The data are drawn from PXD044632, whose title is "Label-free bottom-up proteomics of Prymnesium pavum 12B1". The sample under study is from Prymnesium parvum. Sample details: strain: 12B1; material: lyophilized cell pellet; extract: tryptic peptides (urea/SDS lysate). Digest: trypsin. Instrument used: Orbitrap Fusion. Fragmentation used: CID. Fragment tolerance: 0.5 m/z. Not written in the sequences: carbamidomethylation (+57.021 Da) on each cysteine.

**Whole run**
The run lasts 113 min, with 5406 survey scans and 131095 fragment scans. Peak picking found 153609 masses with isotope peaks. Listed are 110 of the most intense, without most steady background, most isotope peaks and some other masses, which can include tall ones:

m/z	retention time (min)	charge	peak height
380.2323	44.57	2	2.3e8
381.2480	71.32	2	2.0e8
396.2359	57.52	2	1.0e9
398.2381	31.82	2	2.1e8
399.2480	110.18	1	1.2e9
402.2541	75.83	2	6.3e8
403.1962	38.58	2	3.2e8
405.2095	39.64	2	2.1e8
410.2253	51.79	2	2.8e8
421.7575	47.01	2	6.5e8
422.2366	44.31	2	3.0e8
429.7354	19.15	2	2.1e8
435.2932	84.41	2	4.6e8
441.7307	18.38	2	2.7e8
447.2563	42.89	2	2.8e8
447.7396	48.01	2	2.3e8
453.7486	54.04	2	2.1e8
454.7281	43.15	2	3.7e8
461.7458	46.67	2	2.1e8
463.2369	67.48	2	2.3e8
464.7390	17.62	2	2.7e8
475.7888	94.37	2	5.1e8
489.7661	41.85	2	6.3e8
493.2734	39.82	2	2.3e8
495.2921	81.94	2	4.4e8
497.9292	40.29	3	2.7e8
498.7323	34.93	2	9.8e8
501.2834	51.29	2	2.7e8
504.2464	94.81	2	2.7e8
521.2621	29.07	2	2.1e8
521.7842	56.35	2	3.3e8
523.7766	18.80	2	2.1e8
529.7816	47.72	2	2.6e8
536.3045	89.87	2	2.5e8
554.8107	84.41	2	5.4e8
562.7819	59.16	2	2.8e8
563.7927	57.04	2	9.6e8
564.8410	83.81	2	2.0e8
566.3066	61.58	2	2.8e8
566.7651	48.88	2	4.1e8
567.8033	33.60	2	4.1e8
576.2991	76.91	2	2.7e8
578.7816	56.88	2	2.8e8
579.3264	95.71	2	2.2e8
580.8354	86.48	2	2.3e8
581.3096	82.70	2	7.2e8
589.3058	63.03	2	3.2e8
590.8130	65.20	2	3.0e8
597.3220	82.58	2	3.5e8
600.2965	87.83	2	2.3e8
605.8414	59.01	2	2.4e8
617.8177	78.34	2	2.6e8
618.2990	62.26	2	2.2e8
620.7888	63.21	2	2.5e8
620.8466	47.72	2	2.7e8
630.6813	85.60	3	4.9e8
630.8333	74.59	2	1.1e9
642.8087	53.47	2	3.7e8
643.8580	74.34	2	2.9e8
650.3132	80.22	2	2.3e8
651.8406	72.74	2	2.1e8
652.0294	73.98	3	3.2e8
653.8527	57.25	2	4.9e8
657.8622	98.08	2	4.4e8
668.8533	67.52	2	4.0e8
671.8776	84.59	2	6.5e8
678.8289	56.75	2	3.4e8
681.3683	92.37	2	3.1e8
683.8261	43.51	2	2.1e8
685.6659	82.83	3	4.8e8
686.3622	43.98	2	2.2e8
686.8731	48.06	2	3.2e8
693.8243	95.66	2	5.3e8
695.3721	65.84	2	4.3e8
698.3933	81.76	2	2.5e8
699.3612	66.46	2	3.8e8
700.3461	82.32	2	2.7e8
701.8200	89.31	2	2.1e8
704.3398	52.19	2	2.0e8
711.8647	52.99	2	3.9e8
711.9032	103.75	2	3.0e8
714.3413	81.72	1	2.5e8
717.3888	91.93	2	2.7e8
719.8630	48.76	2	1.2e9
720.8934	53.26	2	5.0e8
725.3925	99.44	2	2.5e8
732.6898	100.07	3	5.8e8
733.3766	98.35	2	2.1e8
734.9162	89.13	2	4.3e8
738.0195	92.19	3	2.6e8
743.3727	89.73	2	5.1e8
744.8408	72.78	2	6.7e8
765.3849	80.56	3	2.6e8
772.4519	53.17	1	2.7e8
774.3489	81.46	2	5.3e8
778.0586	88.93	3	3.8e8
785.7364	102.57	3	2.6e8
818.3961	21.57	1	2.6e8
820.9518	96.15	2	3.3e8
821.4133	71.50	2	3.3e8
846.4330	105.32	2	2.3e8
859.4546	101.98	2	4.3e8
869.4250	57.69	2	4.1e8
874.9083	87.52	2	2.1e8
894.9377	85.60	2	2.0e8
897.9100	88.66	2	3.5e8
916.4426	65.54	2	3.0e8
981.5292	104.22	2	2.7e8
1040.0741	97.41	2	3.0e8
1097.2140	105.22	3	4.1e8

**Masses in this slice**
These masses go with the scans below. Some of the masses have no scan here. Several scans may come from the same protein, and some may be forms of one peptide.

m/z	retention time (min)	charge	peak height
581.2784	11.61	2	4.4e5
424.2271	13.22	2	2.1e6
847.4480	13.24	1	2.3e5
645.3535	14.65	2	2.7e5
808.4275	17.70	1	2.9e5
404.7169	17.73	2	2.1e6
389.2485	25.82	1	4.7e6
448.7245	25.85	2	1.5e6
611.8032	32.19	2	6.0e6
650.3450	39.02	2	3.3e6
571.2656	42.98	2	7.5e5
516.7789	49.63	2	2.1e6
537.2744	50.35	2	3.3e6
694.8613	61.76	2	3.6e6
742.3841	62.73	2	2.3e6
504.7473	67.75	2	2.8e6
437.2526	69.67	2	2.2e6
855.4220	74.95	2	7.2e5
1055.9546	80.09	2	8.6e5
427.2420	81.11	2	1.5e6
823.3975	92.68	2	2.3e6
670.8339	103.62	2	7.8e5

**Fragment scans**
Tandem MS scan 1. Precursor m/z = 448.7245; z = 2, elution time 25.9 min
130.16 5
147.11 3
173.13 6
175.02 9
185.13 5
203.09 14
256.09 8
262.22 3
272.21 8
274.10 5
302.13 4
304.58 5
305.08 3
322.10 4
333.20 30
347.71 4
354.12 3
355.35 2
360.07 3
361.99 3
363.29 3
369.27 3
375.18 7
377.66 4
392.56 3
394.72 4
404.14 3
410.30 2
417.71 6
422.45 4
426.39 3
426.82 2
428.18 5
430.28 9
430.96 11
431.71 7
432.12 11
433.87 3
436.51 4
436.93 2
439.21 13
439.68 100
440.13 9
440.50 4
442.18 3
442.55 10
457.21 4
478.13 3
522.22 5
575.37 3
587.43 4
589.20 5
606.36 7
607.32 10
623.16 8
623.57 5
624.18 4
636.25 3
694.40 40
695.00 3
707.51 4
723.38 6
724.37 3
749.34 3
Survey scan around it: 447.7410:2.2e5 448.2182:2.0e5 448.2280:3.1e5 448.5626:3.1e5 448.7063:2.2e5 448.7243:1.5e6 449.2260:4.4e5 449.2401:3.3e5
Interpreted peaks: 322.10 y2 +FR; 522.22 y4 +AE; 623.16 y5 +T; 694.40 y6 +A; 203.09 b2 +TT; 274.10 b3 +A; 375.18 b4 +T; 575.37 b6 +AE; 185.13 b2-H2O; 256.09 b3-H2O; 428.18 b5-H2O; 175.02 y1 or a2; 439.68 parent-H2O++
Candidate peptides:
- TTATAEFR | 95%
Source protein: Molybdate-anion transporter (AB1Y20_003807, A0AB34J7B6)

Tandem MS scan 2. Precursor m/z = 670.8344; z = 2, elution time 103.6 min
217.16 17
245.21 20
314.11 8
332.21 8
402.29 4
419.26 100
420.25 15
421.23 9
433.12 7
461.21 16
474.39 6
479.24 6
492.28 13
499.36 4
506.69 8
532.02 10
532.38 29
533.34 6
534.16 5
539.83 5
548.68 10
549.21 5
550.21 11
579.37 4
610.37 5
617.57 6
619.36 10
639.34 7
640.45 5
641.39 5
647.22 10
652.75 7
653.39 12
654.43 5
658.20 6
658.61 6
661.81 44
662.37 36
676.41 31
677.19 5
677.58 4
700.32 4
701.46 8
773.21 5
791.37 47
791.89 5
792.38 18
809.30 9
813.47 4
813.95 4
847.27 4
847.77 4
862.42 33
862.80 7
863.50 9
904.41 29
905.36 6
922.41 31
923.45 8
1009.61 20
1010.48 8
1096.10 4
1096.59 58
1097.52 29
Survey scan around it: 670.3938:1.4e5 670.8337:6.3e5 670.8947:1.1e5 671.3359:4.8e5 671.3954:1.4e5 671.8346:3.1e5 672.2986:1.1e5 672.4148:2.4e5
Interpreted peaks: 419.26 y3 +PFR; 532.38 y4 +L; 619.36 y5 +S; 676.41 y6 +G; 791.37 y7 +D; 862.42 y8 +A; 1009.61 y9 +F; 1096.59 y10 +S; 548.68 y10++; 245.21 b2 +ML; 332.21 b3 +S; 479.24 b4 +F; 550.21 b5 +A; 809.30 b8 +DGS; 922.41 b9 +L; 402.29 y3-NH3; 314.11 b3-H2O; 461.21 b4-H2O; 647.22 b6-H2O; 904.41 b9-H2O; 217.16 a2; 661.81 parent-H2O++; 420.25 y3 isotope; 533.34 y4 isotope; 905.36 b9-H2O isotope; 923.45 b9 isotope; 1010.48 y9 isotope; 1097.52 y10 isotope
Candidate peptides:
- MLSFADGSLPFR | 99%
Source protein: Protein-serine/threonine phosphatase (AB1Y20_013578, A0AB34IIZ4)

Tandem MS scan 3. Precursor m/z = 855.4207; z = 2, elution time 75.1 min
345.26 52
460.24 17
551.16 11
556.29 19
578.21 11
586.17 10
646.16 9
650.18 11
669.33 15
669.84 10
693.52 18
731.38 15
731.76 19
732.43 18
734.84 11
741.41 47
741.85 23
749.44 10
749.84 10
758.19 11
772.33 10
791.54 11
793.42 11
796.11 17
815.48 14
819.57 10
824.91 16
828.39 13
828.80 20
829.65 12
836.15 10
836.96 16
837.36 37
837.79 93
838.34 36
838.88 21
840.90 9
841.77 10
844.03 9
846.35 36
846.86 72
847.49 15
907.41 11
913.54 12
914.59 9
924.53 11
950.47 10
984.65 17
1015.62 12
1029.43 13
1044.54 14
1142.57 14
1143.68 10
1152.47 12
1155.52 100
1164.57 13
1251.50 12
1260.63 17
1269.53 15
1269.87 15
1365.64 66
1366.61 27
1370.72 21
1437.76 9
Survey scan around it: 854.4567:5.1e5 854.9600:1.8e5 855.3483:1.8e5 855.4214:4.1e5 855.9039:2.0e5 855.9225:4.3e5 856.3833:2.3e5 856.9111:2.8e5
Interpreted peaks: 345.26 y3 +LGR; 460.24 y4 +D; 731.38 y6 +RD; 551.16 b5; 1365.64 b12; 828.39 y7-H2O; 1142.57 y10-NH3; 846.86 parent-H2O++; 1143.68 y10-NH3 isotope; 1366.61 b12 isotope
Candidate peptides:
- SSNYVISLDRDDLGR | 70%
- none of these | 30%
Source protein: Tubby C-terminal domain-containing protein (AB1Y20_006407, A0AB34J4Q4), if the peptide is right

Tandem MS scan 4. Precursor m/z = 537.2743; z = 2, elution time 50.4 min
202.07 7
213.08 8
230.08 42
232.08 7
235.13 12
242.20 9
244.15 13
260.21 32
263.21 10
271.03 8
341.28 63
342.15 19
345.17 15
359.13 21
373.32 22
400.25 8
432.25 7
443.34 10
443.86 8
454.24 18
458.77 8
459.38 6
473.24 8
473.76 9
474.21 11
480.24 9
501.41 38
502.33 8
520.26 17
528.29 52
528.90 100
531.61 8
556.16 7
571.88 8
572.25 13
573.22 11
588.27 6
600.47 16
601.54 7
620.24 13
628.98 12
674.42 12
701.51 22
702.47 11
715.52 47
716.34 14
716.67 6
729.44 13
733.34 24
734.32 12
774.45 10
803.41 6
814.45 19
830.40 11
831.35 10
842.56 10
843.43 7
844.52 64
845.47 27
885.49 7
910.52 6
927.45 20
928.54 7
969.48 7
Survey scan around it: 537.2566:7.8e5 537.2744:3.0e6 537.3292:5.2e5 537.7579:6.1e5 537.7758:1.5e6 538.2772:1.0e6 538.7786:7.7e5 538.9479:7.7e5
Interpreted peaks: 260.21 y2 +LK; 373.32 y3 +I; 501.41 y4 +Q; 600.47 y5 +V; 715.52 y6 +D; 844.52 y7 +E; 230.08 b2 +ND; 359.13 b3 +E; 474.21 b4 +D; 814.45 b7 +VQI; 927.45 b8 +L; 242.20 y2-H2O; 213.08 b2-NH3; 341.28 b3-H2O; 556.16 b5-NH3; 910.52 b8-NH3; 202.07 a2; 528.29 parent-H2O++; 502.33 y4 isotope; 601.54 y5 isotope; 716.34 y6 isotope; 845.47 y7 isotope; 928.54 b8 isotope
Candidate peptides:
- NDEDVQILK | 99%
Source protein: Tubby C-terminal domain-containing protein (AB1Y20_006407, A0AB34J4Q4)

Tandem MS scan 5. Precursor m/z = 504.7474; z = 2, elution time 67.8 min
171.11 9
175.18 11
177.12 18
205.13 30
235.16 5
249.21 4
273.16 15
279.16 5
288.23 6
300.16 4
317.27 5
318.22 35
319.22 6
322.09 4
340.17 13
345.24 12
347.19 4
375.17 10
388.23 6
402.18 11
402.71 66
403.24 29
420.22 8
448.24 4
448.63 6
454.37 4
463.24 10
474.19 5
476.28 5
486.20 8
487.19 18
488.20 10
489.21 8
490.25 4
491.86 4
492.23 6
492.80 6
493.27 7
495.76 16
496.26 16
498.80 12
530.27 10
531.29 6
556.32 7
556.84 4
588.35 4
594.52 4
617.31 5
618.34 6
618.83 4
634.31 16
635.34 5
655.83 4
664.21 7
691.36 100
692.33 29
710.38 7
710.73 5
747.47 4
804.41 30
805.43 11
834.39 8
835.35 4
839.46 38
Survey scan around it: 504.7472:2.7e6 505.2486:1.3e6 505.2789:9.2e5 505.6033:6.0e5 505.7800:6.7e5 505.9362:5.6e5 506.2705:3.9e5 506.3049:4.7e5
Interpreted peaks: 175.18 y1 +R; 288.23 y2 +L; 345.24 y3 +G; 634.31 y5 +EC; 691.36 y6 +G; 804.41 y7 +L; 402.71 y7++; 205.13 b2 +GF; 318.22 b3 +L; 375.17 b4 +G; 664.21 b6 +EC; 834.39 b8 +GL; 617.31 y5-NH3; 300.16 b3-H2O; 486.20 b5-H2O; 177.12 a2; 347.19 a4; 495.76 parent-H2O++; 635.34 y5 isotope; 692.33 y6 isotope; 805.43 y7 isotope; 835.35 b8 isotope
Candidate peptides:
- GFLGECGLR | 65%
- GFIGECGLR | 35%
The I/L forms fit the peaks equally well.
Source protein: Aminotransferase class I/classII large domain-containing protein (AB1Y20_011913, A0AB34IPU6)

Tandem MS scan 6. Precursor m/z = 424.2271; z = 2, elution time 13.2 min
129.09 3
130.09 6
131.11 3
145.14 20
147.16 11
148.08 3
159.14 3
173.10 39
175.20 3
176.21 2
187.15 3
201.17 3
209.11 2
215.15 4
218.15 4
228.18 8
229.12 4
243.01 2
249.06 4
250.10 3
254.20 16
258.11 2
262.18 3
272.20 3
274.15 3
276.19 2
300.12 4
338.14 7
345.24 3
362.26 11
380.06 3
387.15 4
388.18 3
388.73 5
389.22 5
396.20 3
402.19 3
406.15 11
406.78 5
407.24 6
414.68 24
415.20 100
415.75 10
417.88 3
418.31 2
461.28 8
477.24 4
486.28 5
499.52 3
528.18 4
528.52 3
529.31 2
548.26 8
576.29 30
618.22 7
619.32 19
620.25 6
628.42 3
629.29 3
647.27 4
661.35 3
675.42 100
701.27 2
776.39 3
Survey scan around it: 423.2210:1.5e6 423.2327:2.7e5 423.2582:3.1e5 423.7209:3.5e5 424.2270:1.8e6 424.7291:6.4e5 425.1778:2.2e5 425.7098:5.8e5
Interpreted peaks: 147.16 y1 +K; 362.26 y3 +SQ; 461.28 y4 +V; 576.29 y5 +D; 675.42 y6 +V; 776.39 y7 +T; 173.10 b2 +AT; 272.20 b3 +V; 387.15 b4 +D; 486.28 b5 +V; 129.09 y1-H2O; 130.09 y1-NH3; 345.24 y3-NH3; 254.20 b3-H2O; 145.14 a2; 415.20 parent-H2O++
Candidate peptides:
- ATVDVSQK | 90%
Source protein: Molybdate-anion transporter (AB1Y20_003807, A0AB34J7B6)

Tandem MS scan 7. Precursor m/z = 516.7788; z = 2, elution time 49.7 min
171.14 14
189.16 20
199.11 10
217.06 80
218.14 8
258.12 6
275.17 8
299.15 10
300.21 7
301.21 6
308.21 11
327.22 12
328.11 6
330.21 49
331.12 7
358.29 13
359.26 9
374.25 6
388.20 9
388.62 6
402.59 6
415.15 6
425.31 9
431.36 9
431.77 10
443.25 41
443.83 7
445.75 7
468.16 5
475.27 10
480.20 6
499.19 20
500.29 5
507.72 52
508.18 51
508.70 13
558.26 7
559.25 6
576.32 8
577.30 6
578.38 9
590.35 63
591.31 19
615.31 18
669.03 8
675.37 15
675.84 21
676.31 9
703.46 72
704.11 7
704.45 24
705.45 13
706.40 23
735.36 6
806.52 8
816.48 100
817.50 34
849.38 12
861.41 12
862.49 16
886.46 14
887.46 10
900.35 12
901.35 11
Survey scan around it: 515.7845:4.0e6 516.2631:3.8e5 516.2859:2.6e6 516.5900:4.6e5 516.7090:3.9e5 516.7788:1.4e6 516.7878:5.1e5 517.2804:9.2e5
Interpreted peaks: 275.17 y2 +QK; 374.25 y3 +V; 475.27 y4 +T; 590.35 y5 +D; 703.46 y6 +L; 816.48 y7 +L; 217.06 b2 +SE; 330.21 b3 +L; 443.25 b4 +L; 558.26 b5 +D; 886.46 b8 +TVQ; 258.12 y2-NH3; 199.11 b2-H2O; 425.31 b4-H2O; 189.16 a2; 507.72 parent-H2O++; 591.31 y5 isotope; 817.50 y7 isotope; 887.46 b8 isotope
Candidate peptides:
- SELLDTVQK | 99%
Source protein: DUF4200 domain-containing protein (AB1Y20_016760, A0AB34I8U0)

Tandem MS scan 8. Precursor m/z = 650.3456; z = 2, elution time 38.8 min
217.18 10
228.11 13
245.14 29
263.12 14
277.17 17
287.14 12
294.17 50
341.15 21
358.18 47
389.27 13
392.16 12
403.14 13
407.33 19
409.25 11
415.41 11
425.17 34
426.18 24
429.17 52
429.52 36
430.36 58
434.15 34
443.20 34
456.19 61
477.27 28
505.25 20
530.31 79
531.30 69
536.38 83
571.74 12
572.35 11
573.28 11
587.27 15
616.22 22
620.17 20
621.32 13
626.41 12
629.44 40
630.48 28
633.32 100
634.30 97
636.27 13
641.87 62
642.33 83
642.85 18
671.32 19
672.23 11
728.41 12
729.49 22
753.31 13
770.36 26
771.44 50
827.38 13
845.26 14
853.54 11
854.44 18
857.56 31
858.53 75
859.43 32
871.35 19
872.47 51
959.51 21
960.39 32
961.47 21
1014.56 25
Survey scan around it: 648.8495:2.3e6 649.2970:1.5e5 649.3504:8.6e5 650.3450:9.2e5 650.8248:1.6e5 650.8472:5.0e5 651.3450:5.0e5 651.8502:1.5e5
Interpreted peaks: 429.17 y4; 530.31 y5 +T; 629.44 y6 +V; 728.41 y7 +V; 857.56 y8 +E; 287.14 b4; 443.20 b6 +GV; 572.35 b7 +E; 671.32 b8 +V; 770.36 b9 +V; 871.35 b10 +T; 425.17 b6-H2O; 853.54 b10-H2O; 415.41 a6
Candidate peptides:
- ASGAGVEVVTPQGK | 99%
Source protein: DUF4200 domain-containing protein (AB1Y20_016760, A0AB34I8U0)

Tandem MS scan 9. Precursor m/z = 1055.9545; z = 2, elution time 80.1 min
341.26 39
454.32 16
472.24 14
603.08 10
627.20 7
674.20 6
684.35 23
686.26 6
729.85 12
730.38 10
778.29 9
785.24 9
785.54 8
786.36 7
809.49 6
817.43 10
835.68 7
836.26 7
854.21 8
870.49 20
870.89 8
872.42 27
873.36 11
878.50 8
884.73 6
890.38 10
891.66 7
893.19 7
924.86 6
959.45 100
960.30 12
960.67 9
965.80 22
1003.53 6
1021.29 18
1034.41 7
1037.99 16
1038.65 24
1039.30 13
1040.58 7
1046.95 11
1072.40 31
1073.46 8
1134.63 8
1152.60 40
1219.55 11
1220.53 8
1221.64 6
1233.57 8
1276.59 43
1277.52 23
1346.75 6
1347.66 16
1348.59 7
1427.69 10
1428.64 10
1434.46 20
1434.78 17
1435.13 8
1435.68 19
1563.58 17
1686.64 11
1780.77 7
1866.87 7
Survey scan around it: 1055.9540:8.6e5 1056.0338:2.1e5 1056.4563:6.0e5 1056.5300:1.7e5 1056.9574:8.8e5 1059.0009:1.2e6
Interpreted peaks: 627.20 y5; 684.35 y6 +G; 785.24 y7 +T; 872.42 y8 +S; 959.45 y9 +S; 1072.40 y10 +I; 1219.55 y11 +F; 1276.59 y12 +G; 1347.66 y13 +A; 674.20 y13++; 1434.78 y14 +S; 1563.58 y15 +E; 890.38 y17++ +SE; 1866.87 y18 +S; 1152.60 b11; 1427.69 b14 +SST; 1686.64 b17 +GSD; 924.86 y18-H2O++; 817.43 b8-H2O; 1134.63 b11-H2O; 1046.95 parent-H2O++; 873.36 y8 isotope; 960.30 y9 isotope; 1073.46 y10 isotope; 1220.53 y11 isotope; 1277.52 y12 isotope; 1348.59 y13 isotope; 1428.64 b14 isotope
Candidate peptides:
- LMSSEESAGFISSTGSDKDY | 99%
Source protein: Molybdate-anion transporter (AB1Y20_003807, A0AB34J7B6)

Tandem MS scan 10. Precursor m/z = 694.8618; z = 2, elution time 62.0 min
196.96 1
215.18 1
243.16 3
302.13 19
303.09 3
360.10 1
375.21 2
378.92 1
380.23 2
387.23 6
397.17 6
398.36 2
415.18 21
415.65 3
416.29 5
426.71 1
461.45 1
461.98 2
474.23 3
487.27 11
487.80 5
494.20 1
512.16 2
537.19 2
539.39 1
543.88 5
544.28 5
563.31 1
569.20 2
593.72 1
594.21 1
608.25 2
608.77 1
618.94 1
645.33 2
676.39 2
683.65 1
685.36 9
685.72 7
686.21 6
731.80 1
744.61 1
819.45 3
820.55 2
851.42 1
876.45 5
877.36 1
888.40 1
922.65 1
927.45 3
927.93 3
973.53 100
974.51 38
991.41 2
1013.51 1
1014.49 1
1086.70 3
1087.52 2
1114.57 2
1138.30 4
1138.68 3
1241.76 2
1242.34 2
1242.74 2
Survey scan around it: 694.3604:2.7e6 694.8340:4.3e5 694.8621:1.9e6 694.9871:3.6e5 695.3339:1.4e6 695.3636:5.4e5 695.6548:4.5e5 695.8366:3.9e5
Interpreted peaks: 819.45 y8; 876.45 y9 +G; 973.53 y10 +P; 487.27 y10++; 1086.70 y11 +L; 543.88 y11++; 302.13 b3 +TAE; 415.18 b4 +L; 569.20 b6 +PG; 851.42 b10; 1241.76 b13 +YQV; 397.17 b4-H2O; 387.23 a4; 1114.57 a12; 685.36 parent-H2O++; 398.36 b4-H2O isotope; 820.55 y8 isotope; 877.36 y9 isotope; 974.51 y10 isotope; 1087.52 y11 isotope
Candidate peptides:
- TAELPGPGGAYQVK selected as M+1 | 99%
Source protein: DUF4200 domain-containing protein (AB1Y20_016760, A0AB34I8U0)

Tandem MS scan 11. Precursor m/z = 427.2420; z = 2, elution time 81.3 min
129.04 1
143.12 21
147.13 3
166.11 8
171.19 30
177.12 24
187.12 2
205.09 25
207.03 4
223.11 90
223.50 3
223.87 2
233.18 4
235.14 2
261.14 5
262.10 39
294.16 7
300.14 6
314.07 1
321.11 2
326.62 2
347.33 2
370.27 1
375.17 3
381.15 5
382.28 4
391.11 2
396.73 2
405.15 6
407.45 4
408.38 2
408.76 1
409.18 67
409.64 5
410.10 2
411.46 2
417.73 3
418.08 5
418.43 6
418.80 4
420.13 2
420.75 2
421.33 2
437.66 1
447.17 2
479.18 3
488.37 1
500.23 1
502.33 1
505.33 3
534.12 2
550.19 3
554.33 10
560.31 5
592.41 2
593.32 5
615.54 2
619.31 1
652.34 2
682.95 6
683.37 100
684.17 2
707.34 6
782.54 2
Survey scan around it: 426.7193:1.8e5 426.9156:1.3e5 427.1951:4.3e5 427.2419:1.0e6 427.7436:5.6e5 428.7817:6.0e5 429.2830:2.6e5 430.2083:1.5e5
Interpreted peaks: 147.13 y1 +K; 294.16 y2 +F; 554.33 y4 +FI; 683.37 y5 +E; 171.19 b2 +AV; 300.14 b3 +E; 447.17 b4 +F; 560.31 b5 +I; 707.34 b6 +F; 143.12 a2; 684.17 y5 isotope
Candidate peptides:
- AVEFIFK | 99%
Source protein: Aminotransferase class I/classII large domain-containing protein (AB1Y20_011913, A0AB34IPU6)

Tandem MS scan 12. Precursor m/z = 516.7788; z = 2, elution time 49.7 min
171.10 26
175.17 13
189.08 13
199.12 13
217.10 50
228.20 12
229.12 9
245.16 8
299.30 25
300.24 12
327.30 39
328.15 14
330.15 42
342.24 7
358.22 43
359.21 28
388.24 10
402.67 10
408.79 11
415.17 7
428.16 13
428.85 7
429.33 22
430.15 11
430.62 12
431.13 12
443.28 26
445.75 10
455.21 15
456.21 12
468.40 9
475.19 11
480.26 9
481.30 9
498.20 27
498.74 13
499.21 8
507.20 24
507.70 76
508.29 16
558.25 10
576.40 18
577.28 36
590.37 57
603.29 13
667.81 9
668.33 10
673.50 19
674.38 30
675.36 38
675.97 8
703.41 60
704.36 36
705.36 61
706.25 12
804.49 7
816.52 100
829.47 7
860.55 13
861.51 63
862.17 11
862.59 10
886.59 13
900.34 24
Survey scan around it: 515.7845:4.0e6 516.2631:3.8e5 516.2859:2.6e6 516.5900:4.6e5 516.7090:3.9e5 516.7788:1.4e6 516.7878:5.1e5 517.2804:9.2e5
Same precursor as scan 7 and at about the same time. Shared peaks include that scan's b3, b4, b5, b8, y4, y5, y6 and y7.
Interpreted peaks: 475.19 y4; 590.37 y5 +D; 703.41 y6 +L; 816.52 y7 +L; 408.79 y7++; 217.10 b2 +SE; 330.15 b3 +L; 443.28 b4 +L; 558.25 b5 +D; 886.59 b8 +TVQ; 199.12 b2-H2O; 189.08 a2; 415.17 a4; 507.70 parent-H2O++; 704.36 y6 isotope
Candidate peptides:
- SELLDTVQK | 99%
Source protein: DUF4200 domain-containing protein (AB1Y20_016760, A0AB34I8U0)

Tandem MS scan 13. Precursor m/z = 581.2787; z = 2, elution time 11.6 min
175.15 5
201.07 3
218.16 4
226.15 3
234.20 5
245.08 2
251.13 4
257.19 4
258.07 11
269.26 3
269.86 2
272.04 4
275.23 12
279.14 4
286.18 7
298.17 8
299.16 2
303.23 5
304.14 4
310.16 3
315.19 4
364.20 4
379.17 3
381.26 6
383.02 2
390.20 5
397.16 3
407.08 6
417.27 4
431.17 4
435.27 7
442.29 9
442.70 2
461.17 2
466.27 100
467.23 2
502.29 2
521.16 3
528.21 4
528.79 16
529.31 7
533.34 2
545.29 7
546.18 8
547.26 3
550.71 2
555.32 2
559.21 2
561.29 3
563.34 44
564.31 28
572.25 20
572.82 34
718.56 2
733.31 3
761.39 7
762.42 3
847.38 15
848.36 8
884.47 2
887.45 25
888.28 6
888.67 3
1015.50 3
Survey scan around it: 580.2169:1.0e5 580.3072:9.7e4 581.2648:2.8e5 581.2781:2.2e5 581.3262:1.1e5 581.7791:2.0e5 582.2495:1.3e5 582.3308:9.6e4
Interpreted peaks: 275.23 y2 +QK; 390.20 y3 +D; 461.17 y4 +A; 847.38 y7 +EQE; 315.19 b2 +WK; 887.45 b7; 1015.50 b8 +Q; 257.19 y2-H2O; 258.07 y2-NH3; 298.17 b2-NH3; 555.32 b4-NH3; 848.36 y7 isotope; 888.28 b7 isotope
Candidate peptides:
- WKEQEADQK | 99%
Source protein: DUF4200 domain-containing protein (AB1Y20_016760, A0AB34I8U0)

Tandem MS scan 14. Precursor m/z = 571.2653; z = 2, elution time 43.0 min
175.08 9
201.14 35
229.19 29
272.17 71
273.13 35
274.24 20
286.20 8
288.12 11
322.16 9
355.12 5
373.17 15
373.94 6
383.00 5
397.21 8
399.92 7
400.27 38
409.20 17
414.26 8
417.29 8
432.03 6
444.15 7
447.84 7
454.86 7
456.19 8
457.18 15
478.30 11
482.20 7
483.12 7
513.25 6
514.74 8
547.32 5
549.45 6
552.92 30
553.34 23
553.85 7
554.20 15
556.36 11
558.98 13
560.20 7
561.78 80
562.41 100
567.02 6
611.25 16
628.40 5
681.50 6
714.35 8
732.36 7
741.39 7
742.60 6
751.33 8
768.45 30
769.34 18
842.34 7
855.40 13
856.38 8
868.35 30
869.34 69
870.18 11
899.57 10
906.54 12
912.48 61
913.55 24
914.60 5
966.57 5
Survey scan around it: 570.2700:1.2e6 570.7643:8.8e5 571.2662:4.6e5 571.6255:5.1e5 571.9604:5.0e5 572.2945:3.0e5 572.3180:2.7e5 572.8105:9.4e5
Interpreted peaks: 175.08 y1 +R; 322.16 y2 +F; 409.20 y3 +S; 681.50 y6 +NGT; 768.45 y7 +S; 855.40 y8 +S; 912.48 y9 +G; 513.25 y10++ +L; 229.19 b2 +DL; 286.20 b3 +G; 373.17 b4 +S; 732.36 b8; 966.57 b10 +SF; 751.33 y7-NH3; 355.12 b4-H2O; 556.36 b6-H2O; 714.35 b8-H2O; 201.14 a2; 561.78 parent-H2O++; 769.34 y7 isotope; 856.38 y8 isotope; 913.55 y9 isotope
Candidate peptides:
- DLGSSNGTSFR selected as M+1 | 99%
Source protein: Protein-serine/threonine phosphatase (AB1Y20_013578, A0AB34IIZ4)

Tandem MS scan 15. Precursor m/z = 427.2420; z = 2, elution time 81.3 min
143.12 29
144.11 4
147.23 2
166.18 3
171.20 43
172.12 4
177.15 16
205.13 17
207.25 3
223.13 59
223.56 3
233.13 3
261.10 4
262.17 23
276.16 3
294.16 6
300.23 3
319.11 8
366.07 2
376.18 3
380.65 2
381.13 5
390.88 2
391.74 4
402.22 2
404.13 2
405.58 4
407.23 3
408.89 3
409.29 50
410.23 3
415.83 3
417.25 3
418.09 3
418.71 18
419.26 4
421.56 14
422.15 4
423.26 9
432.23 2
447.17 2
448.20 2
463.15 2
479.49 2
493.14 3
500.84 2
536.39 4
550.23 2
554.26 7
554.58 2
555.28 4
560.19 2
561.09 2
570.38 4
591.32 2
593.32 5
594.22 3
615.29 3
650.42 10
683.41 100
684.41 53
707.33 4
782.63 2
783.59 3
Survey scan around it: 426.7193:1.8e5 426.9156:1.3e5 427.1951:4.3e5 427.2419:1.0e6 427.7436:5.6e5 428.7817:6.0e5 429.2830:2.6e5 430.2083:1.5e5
Same precursor as scan 11 and at about the same time. Shared peaks include that scan's b2, b3, b4, b6, y1, y2, y4 and y5.
Interpreted peaks: 147.23 y1 +K; 294.16 y2 +F; 407.23 y3 +I; 554.26 y4 +F; 683.41 y5 +E; 171.20 b2 +AV; 300.23 b3 +E; 447.17 b4 +F; 707.33 b6 +IF; 276.16 y2-H2O; 143.12 a2; 684.41 y5 isotope
Candidate peptides:
- AVEFIFK | 99%
Source protein: Aminotransferase class I/classII large domain-containing protein (AB1Y20_011913, A0AB34IPU6)

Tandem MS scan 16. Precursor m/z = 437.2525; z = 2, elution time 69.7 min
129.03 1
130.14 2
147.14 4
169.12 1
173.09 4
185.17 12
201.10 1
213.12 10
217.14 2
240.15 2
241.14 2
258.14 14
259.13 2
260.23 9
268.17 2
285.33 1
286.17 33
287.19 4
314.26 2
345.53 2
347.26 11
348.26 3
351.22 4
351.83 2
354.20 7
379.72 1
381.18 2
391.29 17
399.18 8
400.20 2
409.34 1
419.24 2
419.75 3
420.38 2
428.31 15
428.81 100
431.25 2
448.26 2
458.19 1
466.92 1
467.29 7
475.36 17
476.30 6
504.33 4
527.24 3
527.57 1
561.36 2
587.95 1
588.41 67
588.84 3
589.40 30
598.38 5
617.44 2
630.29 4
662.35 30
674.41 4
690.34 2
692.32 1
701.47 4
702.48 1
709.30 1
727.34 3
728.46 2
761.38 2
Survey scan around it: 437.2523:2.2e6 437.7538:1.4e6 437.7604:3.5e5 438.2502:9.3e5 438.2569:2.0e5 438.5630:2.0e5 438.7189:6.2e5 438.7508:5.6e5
Interpreted peaks: 147.14 y1 +K; 260.23 y2 +L; 347.26 y3 +S; 475.36 y4 +Q; 588.41 y5 +L; 701.47 y6 +I; 351.22 y6++; 173.09 b2 +DG; 286.17 b3 +I; 399.18 b4 +L; 527.24 b5 +Q; 727.34 b7 +SL; 381.18 b4-H2O; 258.14 a3; 428.31 parent-H2O++; 400.20 b4 isotope; 476.30 y4 isotope; 702.48 y6 isotope; 728.46 b7 isotope
Candidate peptides:
- DGILQSLK | 99%
Source protein: Aminotransferase class I/classII large domain-containing protein (AB1Y20_011913, A0AB34IPU6)

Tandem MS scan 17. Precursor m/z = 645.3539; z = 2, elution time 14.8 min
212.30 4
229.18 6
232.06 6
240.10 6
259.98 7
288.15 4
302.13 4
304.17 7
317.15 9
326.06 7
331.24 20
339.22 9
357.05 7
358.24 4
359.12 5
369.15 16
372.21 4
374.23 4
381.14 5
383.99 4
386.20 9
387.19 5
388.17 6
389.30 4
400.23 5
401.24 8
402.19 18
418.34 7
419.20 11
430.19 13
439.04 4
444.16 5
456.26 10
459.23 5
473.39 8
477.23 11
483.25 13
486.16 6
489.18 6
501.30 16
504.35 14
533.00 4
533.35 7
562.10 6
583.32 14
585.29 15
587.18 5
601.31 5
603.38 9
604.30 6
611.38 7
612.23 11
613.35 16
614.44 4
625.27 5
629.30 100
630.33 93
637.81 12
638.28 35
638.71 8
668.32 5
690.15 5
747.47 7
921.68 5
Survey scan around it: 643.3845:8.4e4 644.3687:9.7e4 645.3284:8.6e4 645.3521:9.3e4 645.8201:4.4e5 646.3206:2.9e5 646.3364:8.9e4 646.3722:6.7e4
Interpreted peaks: no ion series assigned
Candidate peptides: no peptide assigned

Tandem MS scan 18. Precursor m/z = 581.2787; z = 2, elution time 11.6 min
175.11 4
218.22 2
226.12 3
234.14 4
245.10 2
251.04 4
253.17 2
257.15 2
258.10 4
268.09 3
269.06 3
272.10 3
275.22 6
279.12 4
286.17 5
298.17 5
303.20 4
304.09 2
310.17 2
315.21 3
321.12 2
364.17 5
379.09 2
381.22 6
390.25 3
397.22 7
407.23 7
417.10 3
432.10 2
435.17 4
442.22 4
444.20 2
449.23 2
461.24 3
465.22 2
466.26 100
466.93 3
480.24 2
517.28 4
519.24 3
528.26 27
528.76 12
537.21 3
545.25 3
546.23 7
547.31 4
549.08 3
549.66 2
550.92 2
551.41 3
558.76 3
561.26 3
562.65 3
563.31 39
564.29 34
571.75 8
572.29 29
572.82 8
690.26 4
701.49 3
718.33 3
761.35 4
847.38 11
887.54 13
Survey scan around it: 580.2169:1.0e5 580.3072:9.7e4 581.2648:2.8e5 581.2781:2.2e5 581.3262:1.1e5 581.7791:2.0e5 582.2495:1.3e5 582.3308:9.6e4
Same precursor as scan 13 and at about the same time. Recurring here: that scan's b2, b7, y2, y3, y4 and y7.
Interpreted peaks: 275.22 y2 +QK; 390.25 y3 +D; 461.24 y4 +A; 718.33 y6 +QE; 847.38 y7 +E; 315.21 b2 +WK; 887.54 b7; 257.15 y2-H2O; 298.17 b2-NH3
Candidate peptides:
- WKEQEADQK | 98%
Source protein: DUF4200 domain-containing protein (AB1Y20_016760, A0AB34I8U0)

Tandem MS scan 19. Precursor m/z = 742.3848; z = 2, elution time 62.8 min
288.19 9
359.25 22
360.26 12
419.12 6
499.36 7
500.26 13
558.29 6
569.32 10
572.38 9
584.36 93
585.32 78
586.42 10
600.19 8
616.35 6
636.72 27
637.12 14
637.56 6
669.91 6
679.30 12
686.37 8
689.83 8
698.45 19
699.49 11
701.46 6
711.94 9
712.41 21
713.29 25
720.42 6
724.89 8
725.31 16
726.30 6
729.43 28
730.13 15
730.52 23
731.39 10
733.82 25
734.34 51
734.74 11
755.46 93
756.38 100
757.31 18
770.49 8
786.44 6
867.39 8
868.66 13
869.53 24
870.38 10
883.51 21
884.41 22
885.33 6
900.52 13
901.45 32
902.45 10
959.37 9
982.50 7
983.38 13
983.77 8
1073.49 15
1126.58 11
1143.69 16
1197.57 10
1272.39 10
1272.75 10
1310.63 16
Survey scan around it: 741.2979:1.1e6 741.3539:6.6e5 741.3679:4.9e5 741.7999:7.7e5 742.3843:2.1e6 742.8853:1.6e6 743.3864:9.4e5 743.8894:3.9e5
Interpreted peaks: 288.19 y2 +LR; 359.25 y3 +A; 584.36 y5 +PQ; 698.45 y6 +N; 755.46 y7 +G; 868.66 y8 +I; 982.50 y9 +N; 616.35 b5; 729.43 b6 +I; 786.44 b7 +G; 900.52 b8 +N; 712.41 b6-NH3; 883.51 b8-NH3; 701.46 a6; 734.34 parent-NH3++; 699.49 y6 isotope
Candidate peptides:
- LVECNIGNPQALR | 99%
Source protein: Aminotransferase class I/classII large domain-containing protein (AB1Y20_011913, A0AB34IPU6)

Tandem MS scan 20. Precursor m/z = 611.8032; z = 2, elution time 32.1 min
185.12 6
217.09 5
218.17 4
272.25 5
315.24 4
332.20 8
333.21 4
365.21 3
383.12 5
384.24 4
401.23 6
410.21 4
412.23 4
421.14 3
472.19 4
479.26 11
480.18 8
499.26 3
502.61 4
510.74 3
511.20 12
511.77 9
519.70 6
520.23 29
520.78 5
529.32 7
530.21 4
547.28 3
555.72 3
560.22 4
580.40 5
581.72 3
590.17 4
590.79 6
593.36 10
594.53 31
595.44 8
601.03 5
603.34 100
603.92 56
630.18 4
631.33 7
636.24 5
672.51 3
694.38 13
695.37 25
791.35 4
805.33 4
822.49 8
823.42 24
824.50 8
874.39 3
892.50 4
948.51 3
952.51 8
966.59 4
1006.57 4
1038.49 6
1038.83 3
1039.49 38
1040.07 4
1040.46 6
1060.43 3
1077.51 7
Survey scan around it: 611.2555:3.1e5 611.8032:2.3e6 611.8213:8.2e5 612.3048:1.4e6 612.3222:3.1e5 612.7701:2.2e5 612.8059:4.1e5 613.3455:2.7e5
Interpreted peaks: 218.17 y2 +AK; 332.20 y3 +N; 479.26 y4 +F; 593.36 y5 +N; 694.38 y6 +T; 822.49 y7 +Q; 1038.49 y9 +SE; 520.23 y9++; 185.12 b2 +LA; 272.25 b3 +S; 401.23 b4 +E; 529.32 b5 +Q; 315.24 y3-NH3; 383.12 b4-H2O; 511.20 b5-H2O; 874.39 b8-NH3
Candidate peptides:
- LASEQTNFNAK | 99%
Source protein: DUF4200 domain-containing protein (AB1Y20_016760, A0AB34I8U0)

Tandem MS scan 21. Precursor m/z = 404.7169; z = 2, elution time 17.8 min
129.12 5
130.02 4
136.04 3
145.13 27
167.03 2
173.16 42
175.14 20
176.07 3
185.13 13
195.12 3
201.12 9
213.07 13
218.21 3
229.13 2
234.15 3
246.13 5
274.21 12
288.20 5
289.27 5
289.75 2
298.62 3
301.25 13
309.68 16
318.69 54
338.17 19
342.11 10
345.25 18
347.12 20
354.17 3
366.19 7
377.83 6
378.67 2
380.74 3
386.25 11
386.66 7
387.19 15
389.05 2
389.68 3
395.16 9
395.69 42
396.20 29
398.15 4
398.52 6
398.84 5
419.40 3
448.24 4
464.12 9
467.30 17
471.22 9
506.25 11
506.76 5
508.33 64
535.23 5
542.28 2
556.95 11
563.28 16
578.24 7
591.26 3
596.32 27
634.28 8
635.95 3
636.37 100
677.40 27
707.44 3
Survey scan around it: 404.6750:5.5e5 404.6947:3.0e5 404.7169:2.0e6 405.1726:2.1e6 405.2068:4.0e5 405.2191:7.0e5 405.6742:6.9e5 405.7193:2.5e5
Interpreted peaks: 175.14 y1 +R; 274.21 y2 +V; 345.25 y3 +A; 508.33 y4 +Y; 636.37 y5 +Q; 318.69 y5++; 707.44 y6 +A; 173.16 b2 +TA; 301.25 b3 +Q; 464.12 b4 +Y; 535.23 b5 +A; 634.28 b6 +V; 145.13 a2; 395.69 parent-H2O++; 136.04 imm. Y
Candidate peptides:
- TAQYAVR | 99%
Source protein: Aminotransferase class I/classII large domain-containing protein (AB1Y20_011913, A0AB34IPU6)

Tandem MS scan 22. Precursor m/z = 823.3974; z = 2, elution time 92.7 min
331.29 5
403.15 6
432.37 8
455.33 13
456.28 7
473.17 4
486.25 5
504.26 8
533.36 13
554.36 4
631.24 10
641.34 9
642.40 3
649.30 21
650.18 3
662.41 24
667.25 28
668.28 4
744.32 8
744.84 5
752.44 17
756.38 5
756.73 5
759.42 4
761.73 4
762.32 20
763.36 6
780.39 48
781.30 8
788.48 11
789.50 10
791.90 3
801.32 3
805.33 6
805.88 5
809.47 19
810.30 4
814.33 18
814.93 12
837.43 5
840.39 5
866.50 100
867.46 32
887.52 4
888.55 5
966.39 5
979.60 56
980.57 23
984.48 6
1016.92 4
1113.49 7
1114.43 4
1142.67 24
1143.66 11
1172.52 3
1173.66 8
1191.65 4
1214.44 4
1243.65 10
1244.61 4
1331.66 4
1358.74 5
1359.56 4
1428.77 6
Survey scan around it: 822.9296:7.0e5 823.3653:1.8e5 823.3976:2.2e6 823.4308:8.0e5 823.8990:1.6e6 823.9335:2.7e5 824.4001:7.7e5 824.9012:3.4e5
Interpreted peaks: 331.29 y3 +LAK; 432.37 y4 +T; 533.36 y5 +T; 662.41 y6 +E; 809.47 y7 +F; 866.50 y8 +G; 979.60 y9 +L; 1142.67 y10 +Y; 1243.65 y11 +T; 1358.74 y12 +D; 403.15 b4; 504.26 b5 +T; 667.25 b6 +Y; 780.39 b7 +L; 837.43 b8 +G; 984.48 b9 +F; 1113.49 b10 +E; 1214.44 b11 +T; 1428.77 b13 +TL; 486.25 b5-H2O; 649.30 b6-H2O; 762.32 b7-H2O; 966.39 b9-H2O; 752.44 a7; 814.33 parent-H2O++; 650.18 b6-H2O isotope; 668.28 b6 isotope; 781.30 b7 isotope; 810.30 y7 isotope; 867.46 y8 isotope; 980.57 y9 isotope; 1114.43 b10 isotope; 1143.66 y10 isotope; 1244.61 y11 isotope; 1359.56 y12 isotope
Candidate peptides:
- SAEDTYLGFETTLAK | 99%
Source protein: DUF4200 domain-containing protein (AB1Y20_016760, A0AB34I8U0)

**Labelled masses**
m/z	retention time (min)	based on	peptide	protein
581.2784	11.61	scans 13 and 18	WKEQEADQK	DUF4200 domain-containing protein (A0AB34I8U0)
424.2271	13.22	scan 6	ATVDVSQK	Molybdate-anion transporter (A0AB34J7B6)
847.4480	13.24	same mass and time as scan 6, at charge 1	ATVDVSQK	Molybdate-anion transporter (A0AB34J7B6)
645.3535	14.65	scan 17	unassigned	-
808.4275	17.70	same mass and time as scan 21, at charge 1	TAQYAVR	Aminotransferase class I/classII large domain-containing protein (A0AB34IPU6)
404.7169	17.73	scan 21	TAQYAVR	Aminotransferase class I/classII large domain-containing protein (A0AB34IPU6)
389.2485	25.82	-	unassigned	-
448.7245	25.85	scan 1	TTATAEFR	Molybdate-anion transporter (A0AB34J7B6)
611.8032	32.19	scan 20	LASEQTNFNAK	DUF4200 domain-containing protein (A0AB34I8U0)
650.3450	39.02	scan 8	ASGAGVEVVTPQGK	DUF4200 domain-containing protein (A0AB34I8U0)
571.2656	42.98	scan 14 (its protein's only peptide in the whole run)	DLGSSNGTSFR selected as M+1	Protein-serine/threonine phosphatase (A0AB34IIZ4) (rests on one peptide)
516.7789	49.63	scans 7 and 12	SELLDTVQK	DUF4200 domain-containing protein (A0AB34I8U0)
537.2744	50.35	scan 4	NDEDVQILK	Tubby C-terminal domain-containing protein (A0AB34J4Q4)
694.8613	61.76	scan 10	TAELPGPGGAYQVK selected as M+1	DUF4200 domain-containing protein (A0AB34I8U0)
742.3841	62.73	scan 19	LVECNIGNPQALR	Aminotransferase class I/classII large domain-containing protein (A0AB34IPU6)
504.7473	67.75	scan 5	GFLGECGLR (I or L uncertain)	Aminotransferase class I/classII large domain-containing protein (A0AB34IPU6)
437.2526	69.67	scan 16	DGILQSLK	Aminotransferase class I/classII large domain-containing protein (A0AB34IPU6)
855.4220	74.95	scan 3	SSNYVISLDRDDLGR (uncertain)	Tubby C-terminal domain-containing protein (A0AB34J4Q4), if the peptide is right
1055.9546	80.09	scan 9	LMSSEESAGFISSTGSDKDY	Molybdate-anion transporter (A0AB34J7B6)
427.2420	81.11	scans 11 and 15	AVEFIFK	Aminotransferase class I/classII large domain-containing protein (A0AB34IPU6)
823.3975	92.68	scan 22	SAEDTYLGFETTLAK	DUF4200 domain-containing protein (A0AB34I8U0)
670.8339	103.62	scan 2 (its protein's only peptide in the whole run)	MLSFADGSLPFR	Protein-serine/threonine phosphatase (A0AB34IIZ4) (rests on one peptide)

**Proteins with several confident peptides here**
- Scans 1, 6 and 9: 3 peptides of Molybdate-anion transporter (AB1Y20_003807, A0AB34J7B6). These scans cover residues 31-38 and 442-469 of its 469 residues.
- Scans 2 and 14: 2 peptides of Protein-serine/threonine phosphatase (AB1Y20_013578, A0AB34IIZ4). These scans cover residues 547-557 and 781-792 of its 874 residues.
- Scans 5, 11, 15, 16, 19 and 21: 5 peptides of Aminotransferase class I/classII large domain-containing protein (AB1Y20_011913, A0AB34IPU6). These scans cover residues 26-32, 59-71, 161-167, 309-317 and 374-381 of its 490 residues.
- Scans 7, 8, 10, 12, 13, 18, 20 and 22: 6 peptides of DUF4200 domain-containing protein (AB1Y20_016760, A0AB34I8U0). These scans cover residues 50-77, 388-398, 414-422, 515-523 and 564-578 of its 695 residues.